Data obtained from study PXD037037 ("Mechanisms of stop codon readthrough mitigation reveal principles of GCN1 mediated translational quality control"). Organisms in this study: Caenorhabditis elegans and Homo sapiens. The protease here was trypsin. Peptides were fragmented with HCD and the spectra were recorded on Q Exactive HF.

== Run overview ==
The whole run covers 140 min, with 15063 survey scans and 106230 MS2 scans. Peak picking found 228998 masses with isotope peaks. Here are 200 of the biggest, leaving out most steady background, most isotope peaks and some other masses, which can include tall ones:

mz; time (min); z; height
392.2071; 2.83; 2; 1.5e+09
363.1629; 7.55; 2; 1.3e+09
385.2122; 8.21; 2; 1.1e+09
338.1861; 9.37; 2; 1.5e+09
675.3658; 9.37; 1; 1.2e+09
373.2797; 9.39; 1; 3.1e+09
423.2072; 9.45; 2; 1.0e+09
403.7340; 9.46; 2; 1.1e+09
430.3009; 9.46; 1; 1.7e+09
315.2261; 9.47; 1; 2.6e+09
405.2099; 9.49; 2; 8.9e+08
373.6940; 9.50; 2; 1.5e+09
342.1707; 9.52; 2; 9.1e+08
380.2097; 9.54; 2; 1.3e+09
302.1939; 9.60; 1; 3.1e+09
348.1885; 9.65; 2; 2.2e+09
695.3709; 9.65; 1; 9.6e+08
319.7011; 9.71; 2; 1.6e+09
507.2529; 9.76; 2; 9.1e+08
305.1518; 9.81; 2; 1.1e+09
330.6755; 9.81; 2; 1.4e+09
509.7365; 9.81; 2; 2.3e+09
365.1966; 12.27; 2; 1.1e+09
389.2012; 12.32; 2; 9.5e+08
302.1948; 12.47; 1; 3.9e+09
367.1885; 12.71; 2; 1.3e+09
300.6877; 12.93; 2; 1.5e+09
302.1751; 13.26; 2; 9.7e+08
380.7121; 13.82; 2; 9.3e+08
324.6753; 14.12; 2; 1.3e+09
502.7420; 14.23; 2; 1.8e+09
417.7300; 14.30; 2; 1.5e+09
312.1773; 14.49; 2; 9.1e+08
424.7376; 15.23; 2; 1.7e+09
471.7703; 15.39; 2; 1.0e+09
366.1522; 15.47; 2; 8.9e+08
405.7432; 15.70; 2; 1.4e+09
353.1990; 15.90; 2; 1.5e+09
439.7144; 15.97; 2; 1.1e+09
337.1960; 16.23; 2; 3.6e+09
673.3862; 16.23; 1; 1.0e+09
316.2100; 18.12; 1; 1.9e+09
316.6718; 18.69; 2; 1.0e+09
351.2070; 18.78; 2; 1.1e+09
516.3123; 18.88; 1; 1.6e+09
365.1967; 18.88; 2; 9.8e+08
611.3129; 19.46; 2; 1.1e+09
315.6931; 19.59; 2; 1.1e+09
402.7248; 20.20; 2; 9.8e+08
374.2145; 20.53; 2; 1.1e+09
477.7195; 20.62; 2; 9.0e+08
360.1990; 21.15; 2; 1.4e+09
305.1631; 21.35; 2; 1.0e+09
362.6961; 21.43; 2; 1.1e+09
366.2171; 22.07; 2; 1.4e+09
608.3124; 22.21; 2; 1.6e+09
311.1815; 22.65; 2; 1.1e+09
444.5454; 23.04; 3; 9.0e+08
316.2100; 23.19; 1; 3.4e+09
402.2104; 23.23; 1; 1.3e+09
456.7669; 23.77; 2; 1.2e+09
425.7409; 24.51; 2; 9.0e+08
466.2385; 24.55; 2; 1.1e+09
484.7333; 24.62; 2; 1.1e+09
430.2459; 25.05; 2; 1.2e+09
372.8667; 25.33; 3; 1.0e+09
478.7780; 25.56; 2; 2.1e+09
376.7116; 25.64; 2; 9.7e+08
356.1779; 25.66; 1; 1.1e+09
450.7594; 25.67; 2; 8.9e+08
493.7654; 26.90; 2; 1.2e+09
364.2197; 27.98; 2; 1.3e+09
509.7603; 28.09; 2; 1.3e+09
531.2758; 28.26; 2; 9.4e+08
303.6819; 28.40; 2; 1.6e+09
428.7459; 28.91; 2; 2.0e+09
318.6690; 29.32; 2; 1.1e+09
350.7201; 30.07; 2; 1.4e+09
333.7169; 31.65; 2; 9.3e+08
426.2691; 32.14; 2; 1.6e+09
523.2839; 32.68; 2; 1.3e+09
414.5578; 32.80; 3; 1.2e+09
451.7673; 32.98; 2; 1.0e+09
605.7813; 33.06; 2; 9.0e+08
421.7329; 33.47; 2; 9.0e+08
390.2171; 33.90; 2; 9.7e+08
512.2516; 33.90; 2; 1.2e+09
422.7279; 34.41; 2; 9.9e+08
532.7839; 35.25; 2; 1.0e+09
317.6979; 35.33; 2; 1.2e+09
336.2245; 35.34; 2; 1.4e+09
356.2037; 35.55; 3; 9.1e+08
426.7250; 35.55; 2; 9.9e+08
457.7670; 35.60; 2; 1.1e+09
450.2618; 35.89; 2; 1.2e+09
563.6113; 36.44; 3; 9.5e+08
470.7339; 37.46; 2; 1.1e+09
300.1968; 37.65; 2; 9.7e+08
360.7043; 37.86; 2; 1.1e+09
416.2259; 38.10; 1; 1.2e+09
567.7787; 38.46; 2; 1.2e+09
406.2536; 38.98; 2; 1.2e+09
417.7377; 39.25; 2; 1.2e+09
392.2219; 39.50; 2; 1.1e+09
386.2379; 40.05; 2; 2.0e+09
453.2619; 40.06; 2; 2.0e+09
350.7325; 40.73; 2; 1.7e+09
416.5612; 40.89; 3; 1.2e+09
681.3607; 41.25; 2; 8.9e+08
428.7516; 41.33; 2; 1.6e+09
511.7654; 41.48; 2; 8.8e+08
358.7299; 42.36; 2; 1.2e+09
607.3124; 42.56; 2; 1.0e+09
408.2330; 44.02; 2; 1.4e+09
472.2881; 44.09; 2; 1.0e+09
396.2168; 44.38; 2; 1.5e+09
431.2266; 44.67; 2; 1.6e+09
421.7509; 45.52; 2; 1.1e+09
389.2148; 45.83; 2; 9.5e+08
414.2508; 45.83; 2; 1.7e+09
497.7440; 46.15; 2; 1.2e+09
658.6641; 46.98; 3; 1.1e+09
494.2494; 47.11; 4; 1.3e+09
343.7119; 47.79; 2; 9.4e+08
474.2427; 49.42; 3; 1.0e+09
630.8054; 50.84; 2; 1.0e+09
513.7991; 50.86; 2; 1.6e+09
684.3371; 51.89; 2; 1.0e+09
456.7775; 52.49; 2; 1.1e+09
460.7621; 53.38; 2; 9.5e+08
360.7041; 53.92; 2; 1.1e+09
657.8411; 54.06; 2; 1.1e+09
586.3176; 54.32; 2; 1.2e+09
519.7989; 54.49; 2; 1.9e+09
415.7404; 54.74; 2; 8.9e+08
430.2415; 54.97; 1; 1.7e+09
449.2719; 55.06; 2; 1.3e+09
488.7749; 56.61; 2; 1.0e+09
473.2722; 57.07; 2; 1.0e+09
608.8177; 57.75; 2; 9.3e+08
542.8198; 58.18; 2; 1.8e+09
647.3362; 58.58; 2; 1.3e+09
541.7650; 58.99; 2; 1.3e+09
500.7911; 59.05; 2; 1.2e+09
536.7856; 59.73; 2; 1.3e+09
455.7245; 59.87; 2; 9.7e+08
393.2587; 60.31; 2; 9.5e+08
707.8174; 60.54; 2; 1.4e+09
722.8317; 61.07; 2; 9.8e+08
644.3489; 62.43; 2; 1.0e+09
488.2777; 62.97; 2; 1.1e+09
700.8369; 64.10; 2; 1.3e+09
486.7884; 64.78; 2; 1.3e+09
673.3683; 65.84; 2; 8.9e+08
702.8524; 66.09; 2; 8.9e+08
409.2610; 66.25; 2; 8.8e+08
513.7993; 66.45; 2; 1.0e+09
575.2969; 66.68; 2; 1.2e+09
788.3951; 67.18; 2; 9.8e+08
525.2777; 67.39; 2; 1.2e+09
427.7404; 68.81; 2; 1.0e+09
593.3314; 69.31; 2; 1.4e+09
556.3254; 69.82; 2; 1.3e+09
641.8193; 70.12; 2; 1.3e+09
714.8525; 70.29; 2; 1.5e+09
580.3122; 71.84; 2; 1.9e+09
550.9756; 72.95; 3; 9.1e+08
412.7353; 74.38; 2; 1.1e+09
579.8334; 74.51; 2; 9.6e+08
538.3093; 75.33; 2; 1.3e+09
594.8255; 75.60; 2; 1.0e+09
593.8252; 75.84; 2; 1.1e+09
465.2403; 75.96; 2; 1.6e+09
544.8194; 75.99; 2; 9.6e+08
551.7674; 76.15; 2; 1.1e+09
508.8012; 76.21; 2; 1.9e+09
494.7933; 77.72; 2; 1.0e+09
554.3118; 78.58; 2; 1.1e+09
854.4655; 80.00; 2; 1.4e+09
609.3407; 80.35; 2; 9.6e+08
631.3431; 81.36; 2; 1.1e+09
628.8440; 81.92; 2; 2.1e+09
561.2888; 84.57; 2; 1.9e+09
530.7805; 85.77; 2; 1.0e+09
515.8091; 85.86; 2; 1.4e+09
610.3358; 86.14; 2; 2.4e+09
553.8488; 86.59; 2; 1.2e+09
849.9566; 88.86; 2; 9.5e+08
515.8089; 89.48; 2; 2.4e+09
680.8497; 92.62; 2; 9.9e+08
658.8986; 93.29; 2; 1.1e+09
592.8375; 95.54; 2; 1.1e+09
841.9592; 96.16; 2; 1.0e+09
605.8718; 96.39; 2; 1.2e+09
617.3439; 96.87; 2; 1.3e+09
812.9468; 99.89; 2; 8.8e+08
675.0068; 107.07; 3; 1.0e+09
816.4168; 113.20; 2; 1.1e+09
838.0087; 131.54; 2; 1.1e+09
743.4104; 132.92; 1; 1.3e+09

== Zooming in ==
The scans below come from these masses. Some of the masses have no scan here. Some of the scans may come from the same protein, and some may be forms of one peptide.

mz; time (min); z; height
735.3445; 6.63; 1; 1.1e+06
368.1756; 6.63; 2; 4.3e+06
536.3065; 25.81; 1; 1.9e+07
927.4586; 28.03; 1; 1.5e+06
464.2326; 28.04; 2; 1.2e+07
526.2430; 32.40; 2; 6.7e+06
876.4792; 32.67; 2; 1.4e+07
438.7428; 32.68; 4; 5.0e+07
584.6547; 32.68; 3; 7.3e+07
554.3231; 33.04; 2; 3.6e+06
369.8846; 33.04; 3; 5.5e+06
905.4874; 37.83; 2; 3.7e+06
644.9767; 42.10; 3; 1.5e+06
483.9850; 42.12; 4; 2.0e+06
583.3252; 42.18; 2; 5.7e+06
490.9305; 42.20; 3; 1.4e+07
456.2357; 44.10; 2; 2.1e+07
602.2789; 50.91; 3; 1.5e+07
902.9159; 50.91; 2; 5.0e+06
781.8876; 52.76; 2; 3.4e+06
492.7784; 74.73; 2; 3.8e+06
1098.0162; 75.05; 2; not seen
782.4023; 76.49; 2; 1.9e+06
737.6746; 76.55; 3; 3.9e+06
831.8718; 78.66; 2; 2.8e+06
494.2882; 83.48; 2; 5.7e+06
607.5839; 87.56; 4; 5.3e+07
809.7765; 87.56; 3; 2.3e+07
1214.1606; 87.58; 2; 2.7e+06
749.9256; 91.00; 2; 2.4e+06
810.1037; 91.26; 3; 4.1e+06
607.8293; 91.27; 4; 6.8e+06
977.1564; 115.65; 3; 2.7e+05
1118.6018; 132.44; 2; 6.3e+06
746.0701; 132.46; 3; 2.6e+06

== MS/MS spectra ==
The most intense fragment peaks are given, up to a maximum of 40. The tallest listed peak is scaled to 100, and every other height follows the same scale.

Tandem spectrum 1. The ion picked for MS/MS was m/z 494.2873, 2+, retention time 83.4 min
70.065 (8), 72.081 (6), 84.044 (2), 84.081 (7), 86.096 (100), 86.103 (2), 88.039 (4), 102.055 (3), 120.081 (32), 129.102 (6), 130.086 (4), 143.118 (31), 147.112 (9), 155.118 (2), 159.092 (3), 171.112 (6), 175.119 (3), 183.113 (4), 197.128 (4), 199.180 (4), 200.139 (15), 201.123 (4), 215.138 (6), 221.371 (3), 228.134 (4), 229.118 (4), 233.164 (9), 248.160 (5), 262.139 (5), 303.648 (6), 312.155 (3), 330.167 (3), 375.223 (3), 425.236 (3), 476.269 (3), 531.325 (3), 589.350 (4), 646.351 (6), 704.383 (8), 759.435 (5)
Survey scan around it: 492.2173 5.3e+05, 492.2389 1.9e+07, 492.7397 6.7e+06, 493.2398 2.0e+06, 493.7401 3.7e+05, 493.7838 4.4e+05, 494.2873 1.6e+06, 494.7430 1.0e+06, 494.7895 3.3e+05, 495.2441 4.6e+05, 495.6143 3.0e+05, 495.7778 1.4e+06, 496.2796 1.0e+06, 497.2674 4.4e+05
Assignments:
147.112 → y1+ +K
262.139 → y2+ +D
375.223 → y3+ +L
476.269 → y4+ +T
589.350 → y5+ +L
704.383 → y6+ +D
171.112 → b2+ +GL
129.102 → y1-H2O+
130.086 → y1-NH3+
143.118 → a2+
197.128 → int. LT-H2O
201.123 → int. ID-CO
215.138 → int. LT
229.118 → int. ID
312.155 → int. DLT-H2O
330.167 → int. DLT
84.081 → Imm-K-NH3
86.096 → Imm-L/I
88.039 → Imm-D
Putative IDs: {"GLIDLTLDK": "99%"}

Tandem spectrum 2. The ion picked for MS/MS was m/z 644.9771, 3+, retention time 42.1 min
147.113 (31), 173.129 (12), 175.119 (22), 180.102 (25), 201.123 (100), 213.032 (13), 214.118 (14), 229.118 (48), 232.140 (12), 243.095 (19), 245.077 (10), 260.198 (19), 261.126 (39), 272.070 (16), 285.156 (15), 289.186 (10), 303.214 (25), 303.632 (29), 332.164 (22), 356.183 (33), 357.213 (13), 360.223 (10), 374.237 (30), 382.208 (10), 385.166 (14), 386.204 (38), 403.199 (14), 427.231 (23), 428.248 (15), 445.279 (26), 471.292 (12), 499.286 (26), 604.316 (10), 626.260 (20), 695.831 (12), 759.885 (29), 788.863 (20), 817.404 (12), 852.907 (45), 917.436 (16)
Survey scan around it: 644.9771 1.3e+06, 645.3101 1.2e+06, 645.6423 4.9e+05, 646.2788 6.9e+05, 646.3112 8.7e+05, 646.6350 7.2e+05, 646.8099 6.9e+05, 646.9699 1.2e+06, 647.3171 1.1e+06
Assignments:
147.113 → y1+ +K
303.214 → y2+ +R
604.316 → y4+ +WD
759.885 → y11++
817.404 → y12++ +D
852.907 → y13++ +A
917.436 → y14++ +E
229.118 → b2+ +VE
201.123 → a2+
Putative IDs: {"VEADMIQQREEWDRK": "95%"}

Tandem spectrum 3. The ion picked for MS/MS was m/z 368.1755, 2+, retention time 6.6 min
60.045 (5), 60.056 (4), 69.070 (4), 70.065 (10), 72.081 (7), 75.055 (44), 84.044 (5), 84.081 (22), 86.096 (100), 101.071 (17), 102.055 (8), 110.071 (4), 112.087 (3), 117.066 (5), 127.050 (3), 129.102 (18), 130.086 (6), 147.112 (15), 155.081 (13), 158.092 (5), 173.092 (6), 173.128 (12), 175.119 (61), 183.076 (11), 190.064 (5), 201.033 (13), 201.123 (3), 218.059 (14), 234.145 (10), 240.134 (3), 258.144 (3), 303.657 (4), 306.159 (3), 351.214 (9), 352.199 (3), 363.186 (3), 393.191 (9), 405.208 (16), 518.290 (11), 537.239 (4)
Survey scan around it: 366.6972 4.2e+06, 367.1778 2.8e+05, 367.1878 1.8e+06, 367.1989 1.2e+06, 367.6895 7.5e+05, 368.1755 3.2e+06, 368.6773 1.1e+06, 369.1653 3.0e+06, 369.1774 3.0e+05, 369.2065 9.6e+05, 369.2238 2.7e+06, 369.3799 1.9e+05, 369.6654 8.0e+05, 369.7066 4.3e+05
Assignments:
147.112 → y1+ +K
234.145 → y2+ +S
405.208 → y4+ +GN
518.290 → y5+ +L
218.059 → b2+ +GC(+57.02)
129.102 → y1-H2O+
130.086 → y1-NH3+
190.064 → a2+
60.045 → Imm-S
84.081 → Imm-K-NH3
86.096 → Imm-L/I
Putative IDs: {"GC(+57.02)LGNSK": "95%"}

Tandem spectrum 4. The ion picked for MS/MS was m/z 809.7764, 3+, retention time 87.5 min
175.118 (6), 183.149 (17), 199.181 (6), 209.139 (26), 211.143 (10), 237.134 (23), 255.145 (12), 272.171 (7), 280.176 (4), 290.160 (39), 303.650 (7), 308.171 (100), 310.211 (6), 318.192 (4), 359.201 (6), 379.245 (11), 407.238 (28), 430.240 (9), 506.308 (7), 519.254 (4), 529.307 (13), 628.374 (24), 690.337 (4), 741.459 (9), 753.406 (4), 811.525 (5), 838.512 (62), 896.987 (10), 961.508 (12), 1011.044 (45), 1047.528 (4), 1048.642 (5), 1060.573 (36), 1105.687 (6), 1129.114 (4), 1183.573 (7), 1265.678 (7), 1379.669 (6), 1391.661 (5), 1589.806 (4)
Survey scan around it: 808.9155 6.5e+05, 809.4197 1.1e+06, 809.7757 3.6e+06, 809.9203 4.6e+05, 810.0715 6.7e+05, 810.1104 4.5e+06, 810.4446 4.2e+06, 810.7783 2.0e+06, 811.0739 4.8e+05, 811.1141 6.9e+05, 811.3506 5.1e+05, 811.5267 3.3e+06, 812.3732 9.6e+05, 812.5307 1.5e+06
Assignments:
175.118 → y1+ +R
272.171 → y2+ +P
359.201 → y3+ +S
430.240 → y4+ +A
529.307 → y5+ +V
628.374 → y6+ +V
741.459 → y7+ +I
838.512 → y8+ +P
1048.642 → y10+ +PL
896.987 → y16++
961.508 → y17++ +E
1011.044 → y18++ +V
1060.573 → y19++ +V
1129.114 → y20++ +H
308.171 → b3+ +GLH
407.238 → b4+ +V
506.308 → b5+ +V
1379.669 → b12+
690.337 → b12++
1589.806 → b14+ +PL
255.145 → y2-NH3+
290.160 → b3-H2O+
280.176 → a3+
379.245 → a4+
183.149 → int. PL-CO
209.139 → int. HV-CO
211.143 → int. PL
237.134 → int. HV
310.211 → int. PIV
Putative IDs: {"GLHVVEIREEC(+57.02)GPLPIVVASPR": "99%"}

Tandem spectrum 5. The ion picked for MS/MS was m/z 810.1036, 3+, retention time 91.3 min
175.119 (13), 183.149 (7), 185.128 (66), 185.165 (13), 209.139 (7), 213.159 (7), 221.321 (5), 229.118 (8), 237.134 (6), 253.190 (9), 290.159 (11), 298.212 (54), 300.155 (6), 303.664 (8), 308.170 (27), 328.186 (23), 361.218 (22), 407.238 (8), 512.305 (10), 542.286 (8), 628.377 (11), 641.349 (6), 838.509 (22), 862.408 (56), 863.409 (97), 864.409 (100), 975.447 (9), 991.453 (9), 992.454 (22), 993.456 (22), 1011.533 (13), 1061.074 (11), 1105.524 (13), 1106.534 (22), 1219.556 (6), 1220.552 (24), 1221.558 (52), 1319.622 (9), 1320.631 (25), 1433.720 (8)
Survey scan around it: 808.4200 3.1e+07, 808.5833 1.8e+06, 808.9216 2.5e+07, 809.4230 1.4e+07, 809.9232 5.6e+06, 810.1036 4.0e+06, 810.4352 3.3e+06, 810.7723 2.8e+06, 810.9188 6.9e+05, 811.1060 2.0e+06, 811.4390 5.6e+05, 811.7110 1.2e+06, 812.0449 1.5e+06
Assignments: no assignments
Putative IDs: no confident match

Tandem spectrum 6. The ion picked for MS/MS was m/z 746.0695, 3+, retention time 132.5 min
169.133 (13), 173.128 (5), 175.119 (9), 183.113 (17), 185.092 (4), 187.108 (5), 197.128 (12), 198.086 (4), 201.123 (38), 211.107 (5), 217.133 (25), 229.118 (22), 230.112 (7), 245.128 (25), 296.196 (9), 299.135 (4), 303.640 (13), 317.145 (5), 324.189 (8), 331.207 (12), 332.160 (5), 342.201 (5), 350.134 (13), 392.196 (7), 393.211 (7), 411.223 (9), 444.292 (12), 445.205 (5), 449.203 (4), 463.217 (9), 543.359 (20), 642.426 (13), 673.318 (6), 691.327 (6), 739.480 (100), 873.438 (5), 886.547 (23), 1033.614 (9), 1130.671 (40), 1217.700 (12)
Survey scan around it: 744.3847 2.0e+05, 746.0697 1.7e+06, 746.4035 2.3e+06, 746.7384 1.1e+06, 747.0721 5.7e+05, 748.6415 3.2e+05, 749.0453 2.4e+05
Assignments:
175.119 → y1+ +R
331.207 → y3+ +GV
444.292 → y4+ +L
543.359 → y5+ +V
642.426 → y6+ +V
739.480 → y7+ +P
886.547 → y8+ +F
1033.614 → y9+ +F
1130.671 → y10+ +P
1217.700 → y11+ +S
229.118 → b2+ +EV
342.201 → b3+ +L
691.327 → b6+ +SFD
211.107 → b2-H2O+
324.189 → b3-H2O+
411.223 → b4-H2O+
673.318 → b6-H2O+
873.438 → b8-H2O+
201.123 → a2+
169.133 → int. PV-CO
185.092 → int. SP
197.128 → int. PV
217.133 → int. PF-CO
230.112 → int. TQ
245.128 → int. PF
296.196 → int. PVV
299.135 → int. TQS-H2O
317.145 → int. TQS
332.160 → int. SPF
350.134 → int. SFD
392.196 → int. PFF
449.203 → int. SFDV
463.217 → int. LSFD
Putative IDs: {"EVLSFDVTQSPFFPVVLGVR": "99%"}

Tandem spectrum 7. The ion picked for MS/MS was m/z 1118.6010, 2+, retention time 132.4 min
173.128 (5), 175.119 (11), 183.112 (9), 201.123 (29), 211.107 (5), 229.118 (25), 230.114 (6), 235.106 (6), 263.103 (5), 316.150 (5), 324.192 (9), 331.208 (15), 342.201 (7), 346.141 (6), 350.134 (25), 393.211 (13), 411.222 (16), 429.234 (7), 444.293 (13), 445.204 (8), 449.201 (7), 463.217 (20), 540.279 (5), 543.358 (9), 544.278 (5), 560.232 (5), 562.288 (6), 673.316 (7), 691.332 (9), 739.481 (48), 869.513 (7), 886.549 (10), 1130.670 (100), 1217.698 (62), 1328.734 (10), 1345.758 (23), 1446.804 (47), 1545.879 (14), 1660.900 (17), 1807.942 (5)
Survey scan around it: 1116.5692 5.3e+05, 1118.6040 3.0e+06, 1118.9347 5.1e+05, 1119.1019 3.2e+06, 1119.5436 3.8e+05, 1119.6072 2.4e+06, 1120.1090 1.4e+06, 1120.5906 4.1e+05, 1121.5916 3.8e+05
The same neutral mass as scan 6, in a different charge state and at about the same time. Recurring here: scan 6's y1+, y3+, y4+, y5+, y7+, y8+, y10+ and y11+.
Assignments:
175.119 → y1+ +R
331.208 → y3+ +GV
444.293 → y4+ +L
543.358 → y5+ +V
739.481 → y7+ +PV
886.549 → y8+ +F
1130.670 → y10+ +PF
1217.698 → y11+ +S
1345.758 → y12+ +Q
1446.804 → y13+ +T
1545.879 → y14+ +V
1660.900 → y15+ +D
229.118 → b2+ +EV
342.201 → b3+ +L
429.234 → b4+ +S
691.332 → b6+ +FD
1328.734 → y12-NH3+
211.107 → b2-H2O+
324.192 → b3-H2O+
411.222 → b4-H2O+
673.316 → b6-H2O+
201.123 → a2+
230.114 → int. TQ
235.106 → int. SF
263.103 → int. FD
316.150 → int. DVT
350.134 → int. SFD
449.201 → int. SFDV
463.217 → int. LSFD
Putative IDs: {"EVLSFDVTQSPFFPVVLGVR": "99%"}

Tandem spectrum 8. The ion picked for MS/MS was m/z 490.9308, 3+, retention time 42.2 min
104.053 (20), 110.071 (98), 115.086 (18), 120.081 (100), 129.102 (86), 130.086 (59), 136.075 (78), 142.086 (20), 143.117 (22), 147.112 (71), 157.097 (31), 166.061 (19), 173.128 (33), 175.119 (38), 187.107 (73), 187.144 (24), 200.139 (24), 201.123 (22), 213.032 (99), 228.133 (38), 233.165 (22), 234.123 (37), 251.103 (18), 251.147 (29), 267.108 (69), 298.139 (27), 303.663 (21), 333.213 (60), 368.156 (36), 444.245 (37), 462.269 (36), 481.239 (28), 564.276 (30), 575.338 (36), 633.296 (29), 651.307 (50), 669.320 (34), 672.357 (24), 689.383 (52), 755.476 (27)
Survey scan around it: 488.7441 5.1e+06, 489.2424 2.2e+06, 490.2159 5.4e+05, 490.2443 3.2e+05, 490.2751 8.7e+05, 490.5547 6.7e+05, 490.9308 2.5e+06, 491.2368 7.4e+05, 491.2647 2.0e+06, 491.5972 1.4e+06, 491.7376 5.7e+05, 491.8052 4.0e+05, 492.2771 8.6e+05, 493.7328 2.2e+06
Assignments:
147.112 → y1+ +K
333.213 → y2+ +K(+58.01)
575.338 → y4+ +LE
689.383 → y5+ +N
267.108 → b2+ +HE
368.156 → b3+ +T
481.239 → b4+ +L
669.320 → b6+ +TS
129.102 → y1-H2O+
130.086 → y1-NH3+
444.245 → y3-H2O+
672.357 → y5-NH3+
564.276 → b5-H2O+
651.307 → b6-H2O+
173.128 → int. SL-CO
200.139 → int. LN-CO
201.123 → int. SL
228.133 → int. LN
110.071 → Imm-H
Putative IDs: {"HETLTSLNLEK(+58.01)K": "75%"}

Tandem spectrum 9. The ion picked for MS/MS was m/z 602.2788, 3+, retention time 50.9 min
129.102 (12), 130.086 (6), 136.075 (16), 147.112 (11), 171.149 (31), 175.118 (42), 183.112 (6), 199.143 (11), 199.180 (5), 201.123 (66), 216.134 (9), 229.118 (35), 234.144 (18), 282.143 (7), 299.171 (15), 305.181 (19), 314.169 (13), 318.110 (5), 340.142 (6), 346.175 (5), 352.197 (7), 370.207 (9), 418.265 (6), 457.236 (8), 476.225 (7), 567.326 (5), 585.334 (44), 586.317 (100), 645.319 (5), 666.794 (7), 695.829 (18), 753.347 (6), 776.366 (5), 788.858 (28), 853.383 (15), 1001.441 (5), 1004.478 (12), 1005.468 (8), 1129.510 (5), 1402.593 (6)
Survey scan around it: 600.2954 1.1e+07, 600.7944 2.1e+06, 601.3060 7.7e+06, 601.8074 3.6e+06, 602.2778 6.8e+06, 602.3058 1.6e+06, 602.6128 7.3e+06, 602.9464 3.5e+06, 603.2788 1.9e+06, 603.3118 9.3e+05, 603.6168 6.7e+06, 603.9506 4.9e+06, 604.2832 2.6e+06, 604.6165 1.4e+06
Compared with scan 2, the neutral mass is about 128.09 Da lighter. The peaks in common include scan 2's b2+. Shifted by that mass, divided by the ion's charge: that scan's y2+ to 175.118 (y1+ here), y4+ to 476.225 (y3+ here), y11++ to 695.829 (y10++ here), y12++ to 753.347 (y11++ here), y13++ to 788.858 (y12++ here).
Assignments:
175.118 → y1+ +R
476.225 → y3+ +WD
695.829 → y10++
753.347 → y11++ +D
788.858 → y12++ +A
853.383 → y13++ +E
229.118 → b2+ +VE
1001.441 → y7-NH3+
1129.510 → y8-NH3+
282.143 → b3-H2O+
201.123 → a2+
318.110 → int. ADM
370.207 → int. IQQ
Putative IDs: {"VEADMIQQREEWDR": "90%"}

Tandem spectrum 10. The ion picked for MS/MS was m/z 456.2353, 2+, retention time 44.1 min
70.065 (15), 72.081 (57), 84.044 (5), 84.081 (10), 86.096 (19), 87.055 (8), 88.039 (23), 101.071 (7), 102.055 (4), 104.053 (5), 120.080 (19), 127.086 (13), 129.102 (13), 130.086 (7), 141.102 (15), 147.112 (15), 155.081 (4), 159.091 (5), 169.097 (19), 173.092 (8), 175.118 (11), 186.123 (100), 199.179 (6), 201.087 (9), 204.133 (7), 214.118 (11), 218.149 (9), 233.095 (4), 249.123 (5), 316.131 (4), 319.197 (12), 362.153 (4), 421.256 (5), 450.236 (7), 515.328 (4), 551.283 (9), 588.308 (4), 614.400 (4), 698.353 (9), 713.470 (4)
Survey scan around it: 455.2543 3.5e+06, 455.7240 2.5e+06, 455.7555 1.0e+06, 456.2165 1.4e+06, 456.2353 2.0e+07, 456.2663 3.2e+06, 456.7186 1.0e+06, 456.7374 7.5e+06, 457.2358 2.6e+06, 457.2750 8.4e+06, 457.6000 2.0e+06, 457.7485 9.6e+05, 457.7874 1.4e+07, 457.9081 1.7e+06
Assignments:
147.112 → y1+ +K
218.149 → y2+ +A
319.197 → y3+ +T
450.236 → y4+ +M
551.283 → y5+ +T
698.353 → y6+ +F
214.118 → b2+ +NV
129.102 → y1-H2O+
130.086 → y1-NH3+
87.055 → a1+
186.123 → a2+
155.081 → int. TA-H2O
173.092 → int. TA
233.095 → int. TM
249.123 → int. FT
72.081 → Imm-V
84.081 → Imm-K-NH3
104.053 → Imm-M
120.080 → Imm-F
Putative IDs: {"NVFTMTAK": "99%"}

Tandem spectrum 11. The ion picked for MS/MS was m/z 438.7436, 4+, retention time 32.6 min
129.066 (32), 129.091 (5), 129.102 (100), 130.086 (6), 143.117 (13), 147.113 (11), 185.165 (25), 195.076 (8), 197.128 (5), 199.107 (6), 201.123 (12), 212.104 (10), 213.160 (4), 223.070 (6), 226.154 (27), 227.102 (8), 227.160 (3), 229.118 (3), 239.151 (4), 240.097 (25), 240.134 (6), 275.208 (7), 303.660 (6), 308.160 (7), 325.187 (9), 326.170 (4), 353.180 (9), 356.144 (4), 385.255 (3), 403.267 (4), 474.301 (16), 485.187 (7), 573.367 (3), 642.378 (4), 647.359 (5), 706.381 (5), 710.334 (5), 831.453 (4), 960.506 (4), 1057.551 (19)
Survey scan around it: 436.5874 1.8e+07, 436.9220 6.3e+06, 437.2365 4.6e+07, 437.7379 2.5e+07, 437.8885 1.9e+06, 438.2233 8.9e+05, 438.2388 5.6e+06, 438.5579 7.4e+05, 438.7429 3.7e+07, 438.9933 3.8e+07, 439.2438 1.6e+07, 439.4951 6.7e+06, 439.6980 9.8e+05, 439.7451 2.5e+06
Assignments:
147.113 → y1+ +K
275.208 → y2+ +K
403.267 → y3+ +Q
474.301 → y4+ +A
573.367 → y5+ +V
831.453 → y7+ +EE
960.506 → y8+ +E
1057.551 → y9+ +P
129.102 → y1-H2O+
130.086 → y1-NH3+
385.255 → y3-H2O+
240.097 → b2-H2O+
353.180 → b3-H2O+
356.144 → int. PEE
485.187 → int. PEEE
710.334 → int. PKPEEE
Putative IDs: {"EQIVPKPEEEVAQKK": "99%"}

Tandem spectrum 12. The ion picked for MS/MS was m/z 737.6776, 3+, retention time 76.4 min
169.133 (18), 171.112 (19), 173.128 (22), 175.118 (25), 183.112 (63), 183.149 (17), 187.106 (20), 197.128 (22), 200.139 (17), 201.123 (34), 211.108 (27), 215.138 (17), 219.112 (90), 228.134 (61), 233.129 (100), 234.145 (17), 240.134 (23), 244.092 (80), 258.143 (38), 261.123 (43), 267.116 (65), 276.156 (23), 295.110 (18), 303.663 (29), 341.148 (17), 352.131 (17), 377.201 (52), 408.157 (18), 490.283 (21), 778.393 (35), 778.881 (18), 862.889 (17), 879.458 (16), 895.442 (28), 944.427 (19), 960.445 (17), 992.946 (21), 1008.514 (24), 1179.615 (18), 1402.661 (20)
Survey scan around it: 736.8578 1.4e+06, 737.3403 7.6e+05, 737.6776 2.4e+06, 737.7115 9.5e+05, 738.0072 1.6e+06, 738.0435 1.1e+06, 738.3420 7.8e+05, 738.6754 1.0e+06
Assignments:
276.156 → y2+ +EK
377.201 → y3+ +T
490.283 → y4+ +L
895.442 → y7+ +EM(+31.99)I
1008.514 → y8+ +I
1402.661 → y11+ +PC(+57.02)H
228.134 → b2+ +IN
258.143 → y2-H2O+
211.108 → b2-NH3+
200.139 → a2+
408.157 → int. PYM(+15.99)
Putative IDs: {"INPYM(+15.99)SSPC(+57.02)HIEM(+31.99)ILTEK": "40%"}

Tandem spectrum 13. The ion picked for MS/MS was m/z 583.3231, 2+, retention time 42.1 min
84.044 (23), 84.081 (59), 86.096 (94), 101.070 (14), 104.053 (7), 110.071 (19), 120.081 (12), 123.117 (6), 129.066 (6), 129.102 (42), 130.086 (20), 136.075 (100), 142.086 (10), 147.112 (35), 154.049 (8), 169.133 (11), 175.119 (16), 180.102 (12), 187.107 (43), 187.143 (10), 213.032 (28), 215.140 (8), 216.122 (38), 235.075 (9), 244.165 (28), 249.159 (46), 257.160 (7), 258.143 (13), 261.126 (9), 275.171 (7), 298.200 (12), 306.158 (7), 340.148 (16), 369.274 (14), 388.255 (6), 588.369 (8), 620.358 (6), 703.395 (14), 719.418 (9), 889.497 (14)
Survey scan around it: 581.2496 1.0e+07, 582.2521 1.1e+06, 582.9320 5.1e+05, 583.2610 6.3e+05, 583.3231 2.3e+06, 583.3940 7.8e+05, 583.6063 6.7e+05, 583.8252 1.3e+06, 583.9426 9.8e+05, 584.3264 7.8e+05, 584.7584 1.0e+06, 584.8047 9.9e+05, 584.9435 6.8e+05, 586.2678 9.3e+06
Assignments:
147.112 → y1+ +K
275.171 → y2+ +Q
388.255 → y3+ +L
588.369 → y5+ +VT
703.395 → y6+ +D
889.497 → y7+ +K(+58.01)
129.102 → y1-H2O+
130.086 → y1-NH3+
257.160 → y2-H2O+
258.143 → y2-NH3+
249.159 → a2+
187.143 → int. TL-CO
215.140 → int. TL
84.044 → Imm-Q-NH3
84.081 → Imm-K-NH3
86.096 → Imm-L/I
101.070 → Imm-Q
136.075 → Imm-Y
Putative IDs: {"YLK(+58.01)DVTLQK": "75%"}

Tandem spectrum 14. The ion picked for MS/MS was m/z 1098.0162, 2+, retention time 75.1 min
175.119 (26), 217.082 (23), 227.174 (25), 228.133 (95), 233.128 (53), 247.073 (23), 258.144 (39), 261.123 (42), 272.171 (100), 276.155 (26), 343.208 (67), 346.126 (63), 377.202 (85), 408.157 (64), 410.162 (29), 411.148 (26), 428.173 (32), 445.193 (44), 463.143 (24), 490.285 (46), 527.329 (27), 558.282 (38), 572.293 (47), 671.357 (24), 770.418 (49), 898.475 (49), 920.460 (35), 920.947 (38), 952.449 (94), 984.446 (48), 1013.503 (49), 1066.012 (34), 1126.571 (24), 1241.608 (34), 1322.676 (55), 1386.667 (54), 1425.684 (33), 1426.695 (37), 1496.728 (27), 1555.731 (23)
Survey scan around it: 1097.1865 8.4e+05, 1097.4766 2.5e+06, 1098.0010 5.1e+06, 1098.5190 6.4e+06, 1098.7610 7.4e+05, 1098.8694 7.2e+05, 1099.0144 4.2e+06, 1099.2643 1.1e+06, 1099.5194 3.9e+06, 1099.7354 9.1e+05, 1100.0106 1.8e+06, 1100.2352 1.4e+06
Assignments:
276.155 → y2+ +EK
377.202 → y3+ +T
490.285 → y4+ +L
1386.667 → y11+
984.446 → y16++
228.133 → b2+ +IN
258.144 → y2-H2O+
1322.676 → y11-CH4SO+
1496.728 → y13-CH4SO+
952.449 → y16-CH4SO++
1066.012 → prec-CH4SO++
408.157 → int. PYM(+15.99)
Putative IDs: {"INPYM(+15.99)SSPC(+57.02)HIEM(+15.99)ILTEK": "90%"}

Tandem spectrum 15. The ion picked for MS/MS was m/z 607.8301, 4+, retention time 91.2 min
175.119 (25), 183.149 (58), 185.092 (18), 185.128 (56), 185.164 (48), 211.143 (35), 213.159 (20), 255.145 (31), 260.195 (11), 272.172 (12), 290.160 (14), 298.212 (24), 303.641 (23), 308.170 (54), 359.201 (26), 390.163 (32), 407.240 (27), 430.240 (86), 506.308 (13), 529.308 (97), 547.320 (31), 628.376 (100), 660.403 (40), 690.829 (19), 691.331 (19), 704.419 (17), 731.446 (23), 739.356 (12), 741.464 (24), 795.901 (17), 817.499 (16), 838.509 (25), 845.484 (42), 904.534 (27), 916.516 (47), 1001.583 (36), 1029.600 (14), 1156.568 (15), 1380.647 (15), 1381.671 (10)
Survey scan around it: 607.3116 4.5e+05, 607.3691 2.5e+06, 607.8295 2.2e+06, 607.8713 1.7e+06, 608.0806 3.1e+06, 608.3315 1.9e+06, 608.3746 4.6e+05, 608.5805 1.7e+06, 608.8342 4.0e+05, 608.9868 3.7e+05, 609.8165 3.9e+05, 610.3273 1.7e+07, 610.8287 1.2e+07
Assignments: no assignments
Putative IDs: unidentified

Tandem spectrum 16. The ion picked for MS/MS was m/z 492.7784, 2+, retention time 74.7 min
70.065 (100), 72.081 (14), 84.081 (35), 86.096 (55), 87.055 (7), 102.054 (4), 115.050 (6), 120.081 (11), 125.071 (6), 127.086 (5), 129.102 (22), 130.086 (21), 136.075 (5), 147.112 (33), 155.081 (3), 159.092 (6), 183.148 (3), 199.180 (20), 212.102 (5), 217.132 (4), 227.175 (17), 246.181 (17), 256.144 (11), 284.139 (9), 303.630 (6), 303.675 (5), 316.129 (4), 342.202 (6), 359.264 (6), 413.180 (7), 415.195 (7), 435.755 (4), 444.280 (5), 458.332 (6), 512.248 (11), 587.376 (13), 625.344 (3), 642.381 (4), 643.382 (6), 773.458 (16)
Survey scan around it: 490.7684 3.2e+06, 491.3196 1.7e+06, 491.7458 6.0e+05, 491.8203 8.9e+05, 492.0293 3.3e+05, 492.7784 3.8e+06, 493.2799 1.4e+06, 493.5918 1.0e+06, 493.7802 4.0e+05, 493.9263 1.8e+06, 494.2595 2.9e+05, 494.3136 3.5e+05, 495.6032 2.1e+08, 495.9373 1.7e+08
Assignments:
147.112 → y1+ +K
246.181 → y2+ +V
359.264 → y3+ +I
458.332 → y4+ +V
587.376 → y5+ +E
773.458 → y6+ +W
435.755 → y7++ +P
115.050 → b2+ +GG
212.102 → b3+ +P
129.102 → y1-H2O+
130.086 → y1-NH3+
87.055 → a2+
127.086 → int. GP-CO
155.081 → int. GP
256.144 → int. PW-CO
284.139 → int. PW
316.129 → int. WE
342.202 → int. EVI
413.180 → int. PWE
415.195 → int. WEV
512.248 → int. PWEV
70.065 → Imm-P
72.081 → Imm-V
84.081 → Imm-K-NH3
86.096 → Imm-L/I
102.054 → Imm-E
159.092 → Imm-W
Putative IDs: {"GGPWEVIVK": "99%"}

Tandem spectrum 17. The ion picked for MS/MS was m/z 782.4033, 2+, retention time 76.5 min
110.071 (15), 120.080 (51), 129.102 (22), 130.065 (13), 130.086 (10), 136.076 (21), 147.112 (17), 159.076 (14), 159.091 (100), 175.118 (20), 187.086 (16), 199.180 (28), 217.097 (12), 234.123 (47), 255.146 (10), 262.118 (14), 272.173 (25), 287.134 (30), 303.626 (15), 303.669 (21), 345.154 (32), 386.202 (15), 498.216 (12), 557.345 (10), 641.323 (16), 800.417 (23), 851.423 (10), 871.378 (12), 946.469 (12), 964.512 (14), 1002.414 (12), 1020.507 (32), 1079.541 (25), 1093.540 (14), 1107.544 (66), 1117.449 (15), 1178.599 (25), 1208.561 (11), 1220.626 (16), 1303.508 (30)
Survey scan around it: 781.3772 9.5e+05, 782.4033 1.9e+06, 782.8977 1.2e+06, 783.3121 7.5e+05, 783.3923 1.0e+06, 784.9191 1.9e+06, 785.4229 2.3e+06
Assignments:
175.118 → y1+ +R
272.173 → y2+ +P
851.423 → y7+
964.512 → y8+ +I
1079.541 → y9+ +D
1178.599 → y10+ +V
159.076 → b2+ +TG
287.134 → b3+ +Q
386.202 → b4+ +V
800.417 → b8+
255.146 → y2-NH3+
136.076 → Imm-Y
Putative IDs: {"TGQVVDISDTIYPR": "99%"}

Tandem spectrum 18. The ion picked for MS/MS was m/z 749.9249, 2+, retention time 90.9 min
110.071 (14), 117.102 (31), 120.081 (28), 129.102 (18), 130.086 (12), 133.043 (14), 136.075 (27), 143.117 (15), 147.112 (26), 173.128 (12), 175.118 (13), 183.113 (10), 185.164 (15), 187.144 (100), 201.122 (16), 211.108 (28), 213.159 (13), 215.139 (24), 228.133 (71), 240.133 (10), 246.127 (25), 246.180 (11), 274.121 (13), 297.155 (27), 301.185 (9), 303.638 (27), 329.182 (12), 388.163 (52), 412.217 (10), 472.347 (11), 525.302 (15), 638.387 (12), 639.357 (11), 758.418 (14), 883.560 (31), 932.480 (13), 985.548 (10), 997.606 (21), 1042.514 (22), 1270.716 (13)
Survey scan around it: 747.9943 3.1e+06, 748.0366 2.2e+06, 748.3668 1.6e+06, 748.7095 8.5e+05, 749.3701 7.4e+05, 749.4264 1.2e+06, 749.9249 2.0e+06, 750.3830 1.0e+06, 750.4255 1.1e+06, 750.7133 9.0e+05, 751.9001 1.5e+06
Assignments:
147.112 → y1+ +K
246.180 → y2+ +V
472.347 → y4+ +LL
883.560 → y8+
997.606 → y9+ +N
1270.716 → y11+ +C(+57.02)I
228.133 → b2+ +VQ
388.163 → b3+ +C(+57.02)
129.102 → y1-H2O+
130.086 → y1-NH3+
211.108 → b2-NH3+
412.217 → int. INPS
525.302 → int. PSNLL
638.387 → int. PSNLLL
133.043 → Imm-C(cam)
Putative IDs: {"VQC(+57.02)INPSNLLLVK as its M+1 isotope": "99%"}

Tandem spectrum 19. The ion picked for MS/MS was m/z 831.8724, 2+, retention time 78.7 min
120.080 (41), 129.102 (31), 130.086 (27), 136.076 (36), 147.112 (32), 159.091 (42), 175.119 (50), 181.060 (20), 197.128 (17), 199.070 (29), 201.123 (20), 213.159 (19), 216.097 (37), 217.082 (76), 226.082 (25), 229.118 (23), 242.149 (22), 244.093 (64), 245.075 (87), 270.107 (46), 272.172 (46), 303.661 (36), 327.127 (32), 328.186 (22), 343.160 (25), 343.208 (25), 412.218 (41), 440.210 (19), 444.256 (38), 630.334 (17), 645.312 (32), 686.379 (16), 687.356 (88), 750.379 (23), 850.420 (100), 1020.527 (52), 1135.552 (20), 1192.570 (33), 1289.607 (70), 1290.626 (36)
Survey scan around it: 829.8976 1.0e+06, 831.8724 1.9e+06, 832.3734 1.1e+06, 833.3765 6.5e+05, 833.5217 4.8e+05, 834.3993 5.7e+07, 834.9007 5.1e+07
Assignments:
175.119 → y1+ +R
272.172 → y2+ +P
343.208 → y3+ +A
444.256 → y4+ +T
630.334 → y5+ +W
687.356 → y6+ +G
850.420 → y7+ +Y
1020.527 → y9+ +GL
1135.552 → y10+ +D
1192.570 → y11+ +G
645.312 → y12++ +P
245.075 → b2+ +DE
217.082 → a2+
270.107 → int. PGD
327.127 → int. PGDG
343.160 → int. GDGL
440.210 → int. PGDGL
136.076 → Imm-Y
159.091 → Imm-W
Putative IDs: {"DEEPGDGLYGWTAPR": "99%"}

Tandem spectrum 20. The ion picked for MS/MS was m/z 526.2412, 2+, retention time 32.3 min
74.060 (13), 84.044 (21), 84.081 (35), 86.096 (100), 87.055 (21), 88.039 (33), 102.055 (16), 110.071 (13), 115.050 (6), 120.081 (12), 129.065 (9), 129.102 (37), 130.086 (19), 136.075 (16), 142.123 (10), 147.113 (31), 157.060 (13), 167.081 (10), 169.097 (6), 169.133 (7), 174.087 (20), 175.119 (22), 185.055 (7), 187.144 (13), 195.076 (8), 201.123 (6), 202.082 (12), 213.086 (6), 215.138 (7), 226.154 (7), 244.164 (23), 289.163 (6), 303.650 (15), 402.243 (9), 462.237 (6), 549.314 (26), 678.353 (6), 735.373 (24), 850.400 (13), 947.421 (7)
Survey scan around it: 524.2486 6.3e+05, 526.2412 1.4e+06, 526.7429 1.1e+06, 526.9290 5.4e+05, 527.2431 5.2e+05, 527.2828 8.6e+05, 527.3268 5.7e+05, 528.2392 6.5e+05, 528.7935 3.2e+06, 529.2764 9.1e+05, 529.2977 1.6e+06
Assignments:
175.119 → y1+ +R
289.163 → y2+ +N
402.243 → y3+ +L
549.314 → y4+ +F
678.353 → y5+ +E
735.373 → y6+ +G
850.400 → y7+ +D
202.082 → b2+ +NS
185.055 → b2-NH3+
87.055 → a1+
174.087 → a2+
84.044 → Imm-E-H2O
86.096 → Imm-L/I
88.039 → Imm-D
102.055 → Imm-E
120.081 → Imm-F
Putative IDs: {"NSDGEFLNR": "99%"}

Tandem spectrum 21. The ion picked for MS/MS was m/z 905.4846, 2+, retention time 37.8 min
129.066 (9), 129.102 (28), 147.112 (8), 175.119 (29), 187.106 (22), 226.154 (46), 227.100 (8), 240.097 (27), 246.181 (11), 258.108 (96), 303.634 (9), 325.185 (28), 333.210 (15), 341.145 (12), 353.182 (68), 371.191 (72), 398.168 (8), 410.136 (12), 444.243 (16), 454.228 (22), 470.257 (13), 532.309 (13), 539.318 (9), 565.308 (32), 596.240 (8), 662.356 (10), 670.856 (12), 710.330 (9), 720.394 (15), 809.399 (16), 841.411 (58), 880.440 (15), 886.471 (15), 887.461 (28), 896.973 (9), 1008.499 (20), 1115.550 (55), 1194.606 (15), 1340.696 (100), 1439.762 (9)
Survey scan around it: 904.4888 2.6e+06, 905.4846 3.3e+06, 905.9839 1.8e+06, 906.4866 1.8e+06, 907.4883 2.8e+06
Relative to scan 11, this peptide measures about 58.01 Da heavier. Recurring here: scan 11's y1+. Shifted by that mass: that scan's y2+ to 333.210, y4+ to 532.309, y9+ to 1115.550.
Assignments:
147.112 → y1+ +K
333.210 → y2+ +K(+58.01)
532.309 → y4+ +AQ
1115.550 → y9+
1340.696 → y11+ +PK
670.856 → y11++
1439.762 → y12+ +V
720.394 → y12++
258.108 → b2+ +EQ
371.191 → b3+ +I
470.257 → b4+ +V
129.102 → y1-H2O+
444.243 → y3-NH3+
240.097 → b2-H2O+
353.182 → b3-H2O+
896.973 → prec-NH3++
226.154 → int. PK
227.100 → int. PE
710.330 → int. PKPEEE
Putative IDs: {"EQIVPKPEEEVAQK(+58.01)K": "75%"}

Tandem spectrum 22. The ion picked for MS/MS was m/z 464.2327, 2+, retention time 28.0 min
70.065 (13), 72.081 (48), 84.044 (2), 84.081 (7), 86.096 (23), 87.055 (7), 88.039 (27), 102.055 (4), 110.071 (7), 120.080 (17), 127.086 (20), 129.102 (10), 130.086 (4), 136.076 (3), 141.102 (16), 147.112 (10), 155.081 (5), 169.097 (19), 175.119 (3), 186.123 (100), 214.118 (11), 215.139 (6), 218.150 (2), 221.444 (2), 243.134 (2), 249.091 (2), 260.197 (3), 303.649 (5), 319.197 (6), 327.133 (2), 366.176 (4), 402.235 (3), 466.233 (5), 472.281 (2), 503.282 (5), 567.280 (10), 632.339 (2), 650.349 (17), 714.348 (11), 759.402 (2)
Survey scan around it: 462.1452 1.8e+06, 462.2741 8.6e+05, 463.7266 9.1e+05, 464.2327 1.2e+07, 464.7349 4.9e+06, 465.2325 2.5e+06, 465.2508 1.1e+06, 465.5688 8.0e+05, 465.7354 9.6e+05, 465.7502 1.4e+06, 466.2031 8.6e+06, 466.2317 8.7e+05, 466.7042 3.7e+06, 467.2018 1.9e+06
Relative to scan 10, this peptide measures about 15.99 Da heavier. Shared peaks include that scan's b2+, y1+, y2+ and y3+. Moved by the same mass: that scan's y4+ to 466.233, y5+ to 567.280, y6+ to 714.348.
Assignments:
147.112 → y1+ +K
218.150 → y2+ +A
319.197 → y3+ +T
466.233 → y4+ +M(+15.99)
567.280 → y5+ +T
714.348 → y6+ +F
214.118 → b2+ +NV
129.102 → y1-H2O+
130.086 → y1-NH3+
402.235 → y4-CH4SO+
503.282 → y5-CH4SO+
650.349 → y6-CH4SO+
87.055 → a1+
186.123 → a2+
249.091 → int. TM(+15.99)
72.081 → Imm-V
84.081 → Imm-K-NH3
120.080 → Imm-F
Putative IDs: {"NVFTM(+15.99)TAK": "99%"}

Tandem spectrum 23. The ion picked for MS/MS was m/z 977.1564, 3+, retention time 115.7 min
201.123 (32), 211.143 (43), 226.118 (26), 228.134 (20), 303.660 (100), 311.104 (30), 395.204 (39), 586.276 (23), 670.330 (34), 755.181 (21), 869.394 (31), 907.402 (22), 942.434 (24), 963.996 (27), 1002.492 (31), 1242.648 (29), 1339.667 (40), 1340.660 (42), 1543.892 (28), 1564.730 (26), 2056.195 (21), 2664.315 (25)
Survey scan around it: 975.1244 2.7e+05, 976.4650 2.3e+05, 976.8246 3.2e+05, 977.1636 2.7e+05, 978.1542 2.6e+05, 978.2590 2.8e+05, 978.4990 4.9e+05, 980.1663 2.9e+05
Assignments:
395.204 → y3+ +GYR
1339.667 → y11+
670.330 → y11++
963.996 → y17++
311.104 → b2+ +M(+15.99)Y
1002.492 → b9+
1340.660 → y11+ isotope
Putative IDs: {"M(+15.99)YSPIPPSLPPPAPQPPLYYPVDGYR as its M+1 isotope": "60%"}

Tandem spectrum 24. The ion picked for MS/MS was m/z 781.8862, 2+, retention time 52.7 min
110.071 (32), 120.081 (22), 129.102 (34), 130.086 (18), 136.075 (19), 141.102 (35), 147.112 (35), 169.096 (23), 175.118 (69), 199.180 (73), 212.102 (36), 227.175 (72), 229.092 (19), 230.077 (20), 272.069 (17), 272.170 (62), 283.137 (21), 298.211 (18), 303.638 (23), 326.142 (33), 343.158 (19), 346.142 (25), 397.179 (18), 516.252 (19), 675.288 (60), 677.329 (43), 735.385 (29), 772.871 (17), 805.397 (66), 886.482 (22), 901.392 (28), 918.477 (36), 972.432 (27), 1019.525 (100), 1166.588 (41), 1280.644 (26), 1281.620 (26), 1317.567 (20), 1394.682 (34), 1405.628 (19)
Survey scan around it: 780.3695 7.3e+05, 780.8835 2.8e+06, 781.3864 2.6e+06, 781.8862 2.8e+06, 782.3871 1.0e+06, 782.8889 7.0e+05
Assignments:
175.118 → y1+ +R
272.170 → y2+ +P
677.329 → y5+ +NQY
805.397 → y6+ +Q
918.477 → y7+ +I
1019.525 → y8+ +T
1166.588 → y9+ +F
1280.644 → y10+ +N
1394.682 → y11+ +N
169.096 → b2+ +AP
283.137 → b3+ +N
397.179 → b4+ +N
141.102 → a2+
772.871 → prec-H2O++
212.102 → int. PN
229.092 → int. NN
326.142 → int. PNN
120.081 → Imm-F
136.075 → Imm-Y
Putative IDs: {"APNNFTIQNQYPR": "99%"}

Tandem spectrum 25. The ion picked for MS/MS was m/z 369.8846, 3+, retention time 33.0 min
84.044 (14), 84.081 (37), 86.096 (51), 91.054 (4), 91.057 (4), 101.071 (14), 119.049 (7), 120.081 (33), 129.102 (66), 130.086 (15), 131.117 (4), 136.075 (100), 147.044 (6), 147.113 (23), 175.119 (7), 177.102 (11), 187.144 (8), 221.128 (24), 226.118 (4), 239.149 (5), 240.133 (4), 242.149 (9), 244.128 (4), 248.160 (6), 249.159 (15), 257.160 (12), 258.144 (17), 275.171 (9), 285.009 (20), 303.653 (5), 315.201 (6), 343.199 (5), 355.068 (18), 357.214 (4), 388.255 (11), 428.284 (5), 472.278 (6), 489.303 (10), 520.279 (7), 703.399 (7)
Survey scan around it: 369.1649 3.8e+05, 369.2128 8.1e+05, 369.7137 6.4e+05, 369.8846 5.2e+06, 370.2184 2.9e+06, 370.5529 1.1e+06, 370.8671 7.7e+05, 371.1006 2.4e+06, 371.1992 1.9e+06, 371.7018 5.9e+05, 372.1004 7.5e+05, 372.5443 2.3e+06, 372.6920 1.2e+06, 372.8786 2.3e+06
Assignments:
147.113 → y1+ +K
275.171 → y2+ +Q
388.255 → y3+ +L
489.303 → y4+ +T
703.399 → y6+ +DV
520.279 → b4+
129.102 → y1-H2O+
130.086 → y1-NH3+
257.160 → y2-H2O+
258.144 → y2-NH3+
472.278 → y4-NH3+
343.199 → y6-H2O++
249.159 → a2+
242.149 → int. LQ
244.128 → int. KD
357.214 → int. LKD
84.044 → Imm-Q-NH3
84.081 → Imm-K-NH3
86.096 → Imm-L/I
101.071 → Imm-Q
136.075 → Imm-Y
Putative IDs: {"YLKDVTLQK": "99%"}

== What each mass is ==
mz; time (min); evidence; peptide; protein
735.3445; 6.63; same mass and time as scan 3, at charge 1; GC(+57.02)LGNSK; GNAS
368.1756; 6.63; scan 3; GC(+57.02)LGNSK; GNAS
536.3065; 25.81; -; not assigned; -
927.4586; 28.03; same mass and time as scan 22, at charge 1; NVFTM(+15.99)TAK; MRPS5
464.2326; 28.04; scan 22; NVFTM(+15.99)TAK; MRPS5
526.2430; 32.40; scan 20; NSDGEFLNR; PNMA3
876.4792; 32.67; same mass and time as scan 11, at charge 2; EQIVPKPEEEVAQKK; RPL17
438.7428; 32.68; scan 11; EQIVPKPEEEVAQKK; RPL17
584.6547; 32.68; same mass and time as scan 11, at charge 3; EQIVPKPEEEVAQKK; RPL17
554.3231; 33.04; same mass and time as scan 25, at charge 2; YLKDVTLQK; RPL17
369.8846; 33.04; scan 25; YLKDVTLQK; RPL17
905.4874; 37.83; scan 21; EQIVPKPEEEVAQK(+58.01)K (uncertain); RPL17, if the peptide is right
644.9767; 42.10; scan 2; VEADMIQQREEWDRK; MRPS5
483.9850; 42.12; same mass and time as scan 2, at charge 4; VEADMIQQREEWDRK; MRPS5
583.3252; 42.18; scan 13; YLK(+58.01)DVTLQK (uncertain); RPL17, if the peptide is right
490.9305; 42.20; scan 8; HETLTSLNLEK(+58.01)K (uncertain); FAM162A, if the peptide is right
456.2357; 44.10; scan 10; NVFTMTAK; MRPS5
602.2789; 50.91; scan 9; VEADMIQQREEWDR; MRPS5
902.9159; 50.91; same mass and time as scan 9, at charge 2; VEADMIQQREEWDR; MRPS5
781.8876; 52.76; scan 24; APNNFTIQNQYPR; PEG10
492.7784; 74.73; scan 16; GGPWEVIVK; PNMA3
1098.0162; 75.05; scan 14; INPYM(+15.99)SSPC(+57.02)HIEM(+15.99)ILTEK; RPL17
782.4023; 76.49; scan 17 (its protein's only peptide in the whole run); TGQVVDISDTIYPR; XIAP (rests on one peptide)
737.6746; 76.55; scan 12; INPYM(+15.99)SSPC(+57.02)HIEM(+31.99)ILTEK (only a guess); RPL17, if the peptide is right
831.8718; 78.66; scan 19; DEEPGDGLYGWTAPR; GPATCH1
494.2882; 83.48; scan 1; GLIDLTLDK; IFRD1
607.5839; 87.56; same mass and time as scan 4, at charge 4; GLHVVEIREEC(+57.02)GPLPIVVASPR; MRPS5
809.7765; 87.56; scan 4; GLHVVEIREEC(+57.02)GPLPIVVASPR; MRPS5
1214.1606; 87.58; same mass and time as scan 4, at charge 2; GLHVVEIREEC(+57.02)GPLPIVVASPR; MRPS5
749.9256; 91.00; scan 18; VQC(+57.02)INPSNLLLVK as its M+1 isotope; PNMA3
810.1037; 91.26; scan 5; not assigned; -
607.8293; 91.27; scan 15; not assigned; -
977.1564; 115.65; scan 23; M(+15.99)YSPIPPSLPPPAPQPPLYYPVDGYR as its M+1 isotope (uncertain); PEG10, if the peptide is right
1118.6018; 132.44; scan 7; EVLSFDVTQSPFFPVVLGVR; PEG10
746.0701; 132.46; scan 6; EVLSFDVTQSPFFPVVLGVR; PEG10

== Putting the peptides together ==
- Scans 2, 4, 9, 10 and 22: 4 peptides of Small ribosomal subunit protein uS5m (MRPS5, P82675, Homo sapiens). These scans cover residues 168-182, 227-234 and 367-388 of its 430 residues.
- Scans 6, 7 and 24: 2 peptides of Retrotransposon-derived protein PEG10 (PEG10, Q86TG7, Homo sapiens). These scans cover residues 428-447 and 599-611 of its 708 residues. Scan 23 may belong here too.
- Scans 11, 14 and 25: 3 peptides of Large ribosomal subunit protein uL22 (RPL17, P18621, Homo sapiens). These scans cover residues 47-55 and 136-168 of its 184 residues. Scans 12, 13 and 21 may belong here too.
- Scans 16, 18 and 20: 3 peptides of Paraneoplastic antigen Ma3 (PNMA3, Q9UL41, Homo sapiens). These scans cover residues 86-94, 97-105 and 425-437 of its 463 residues.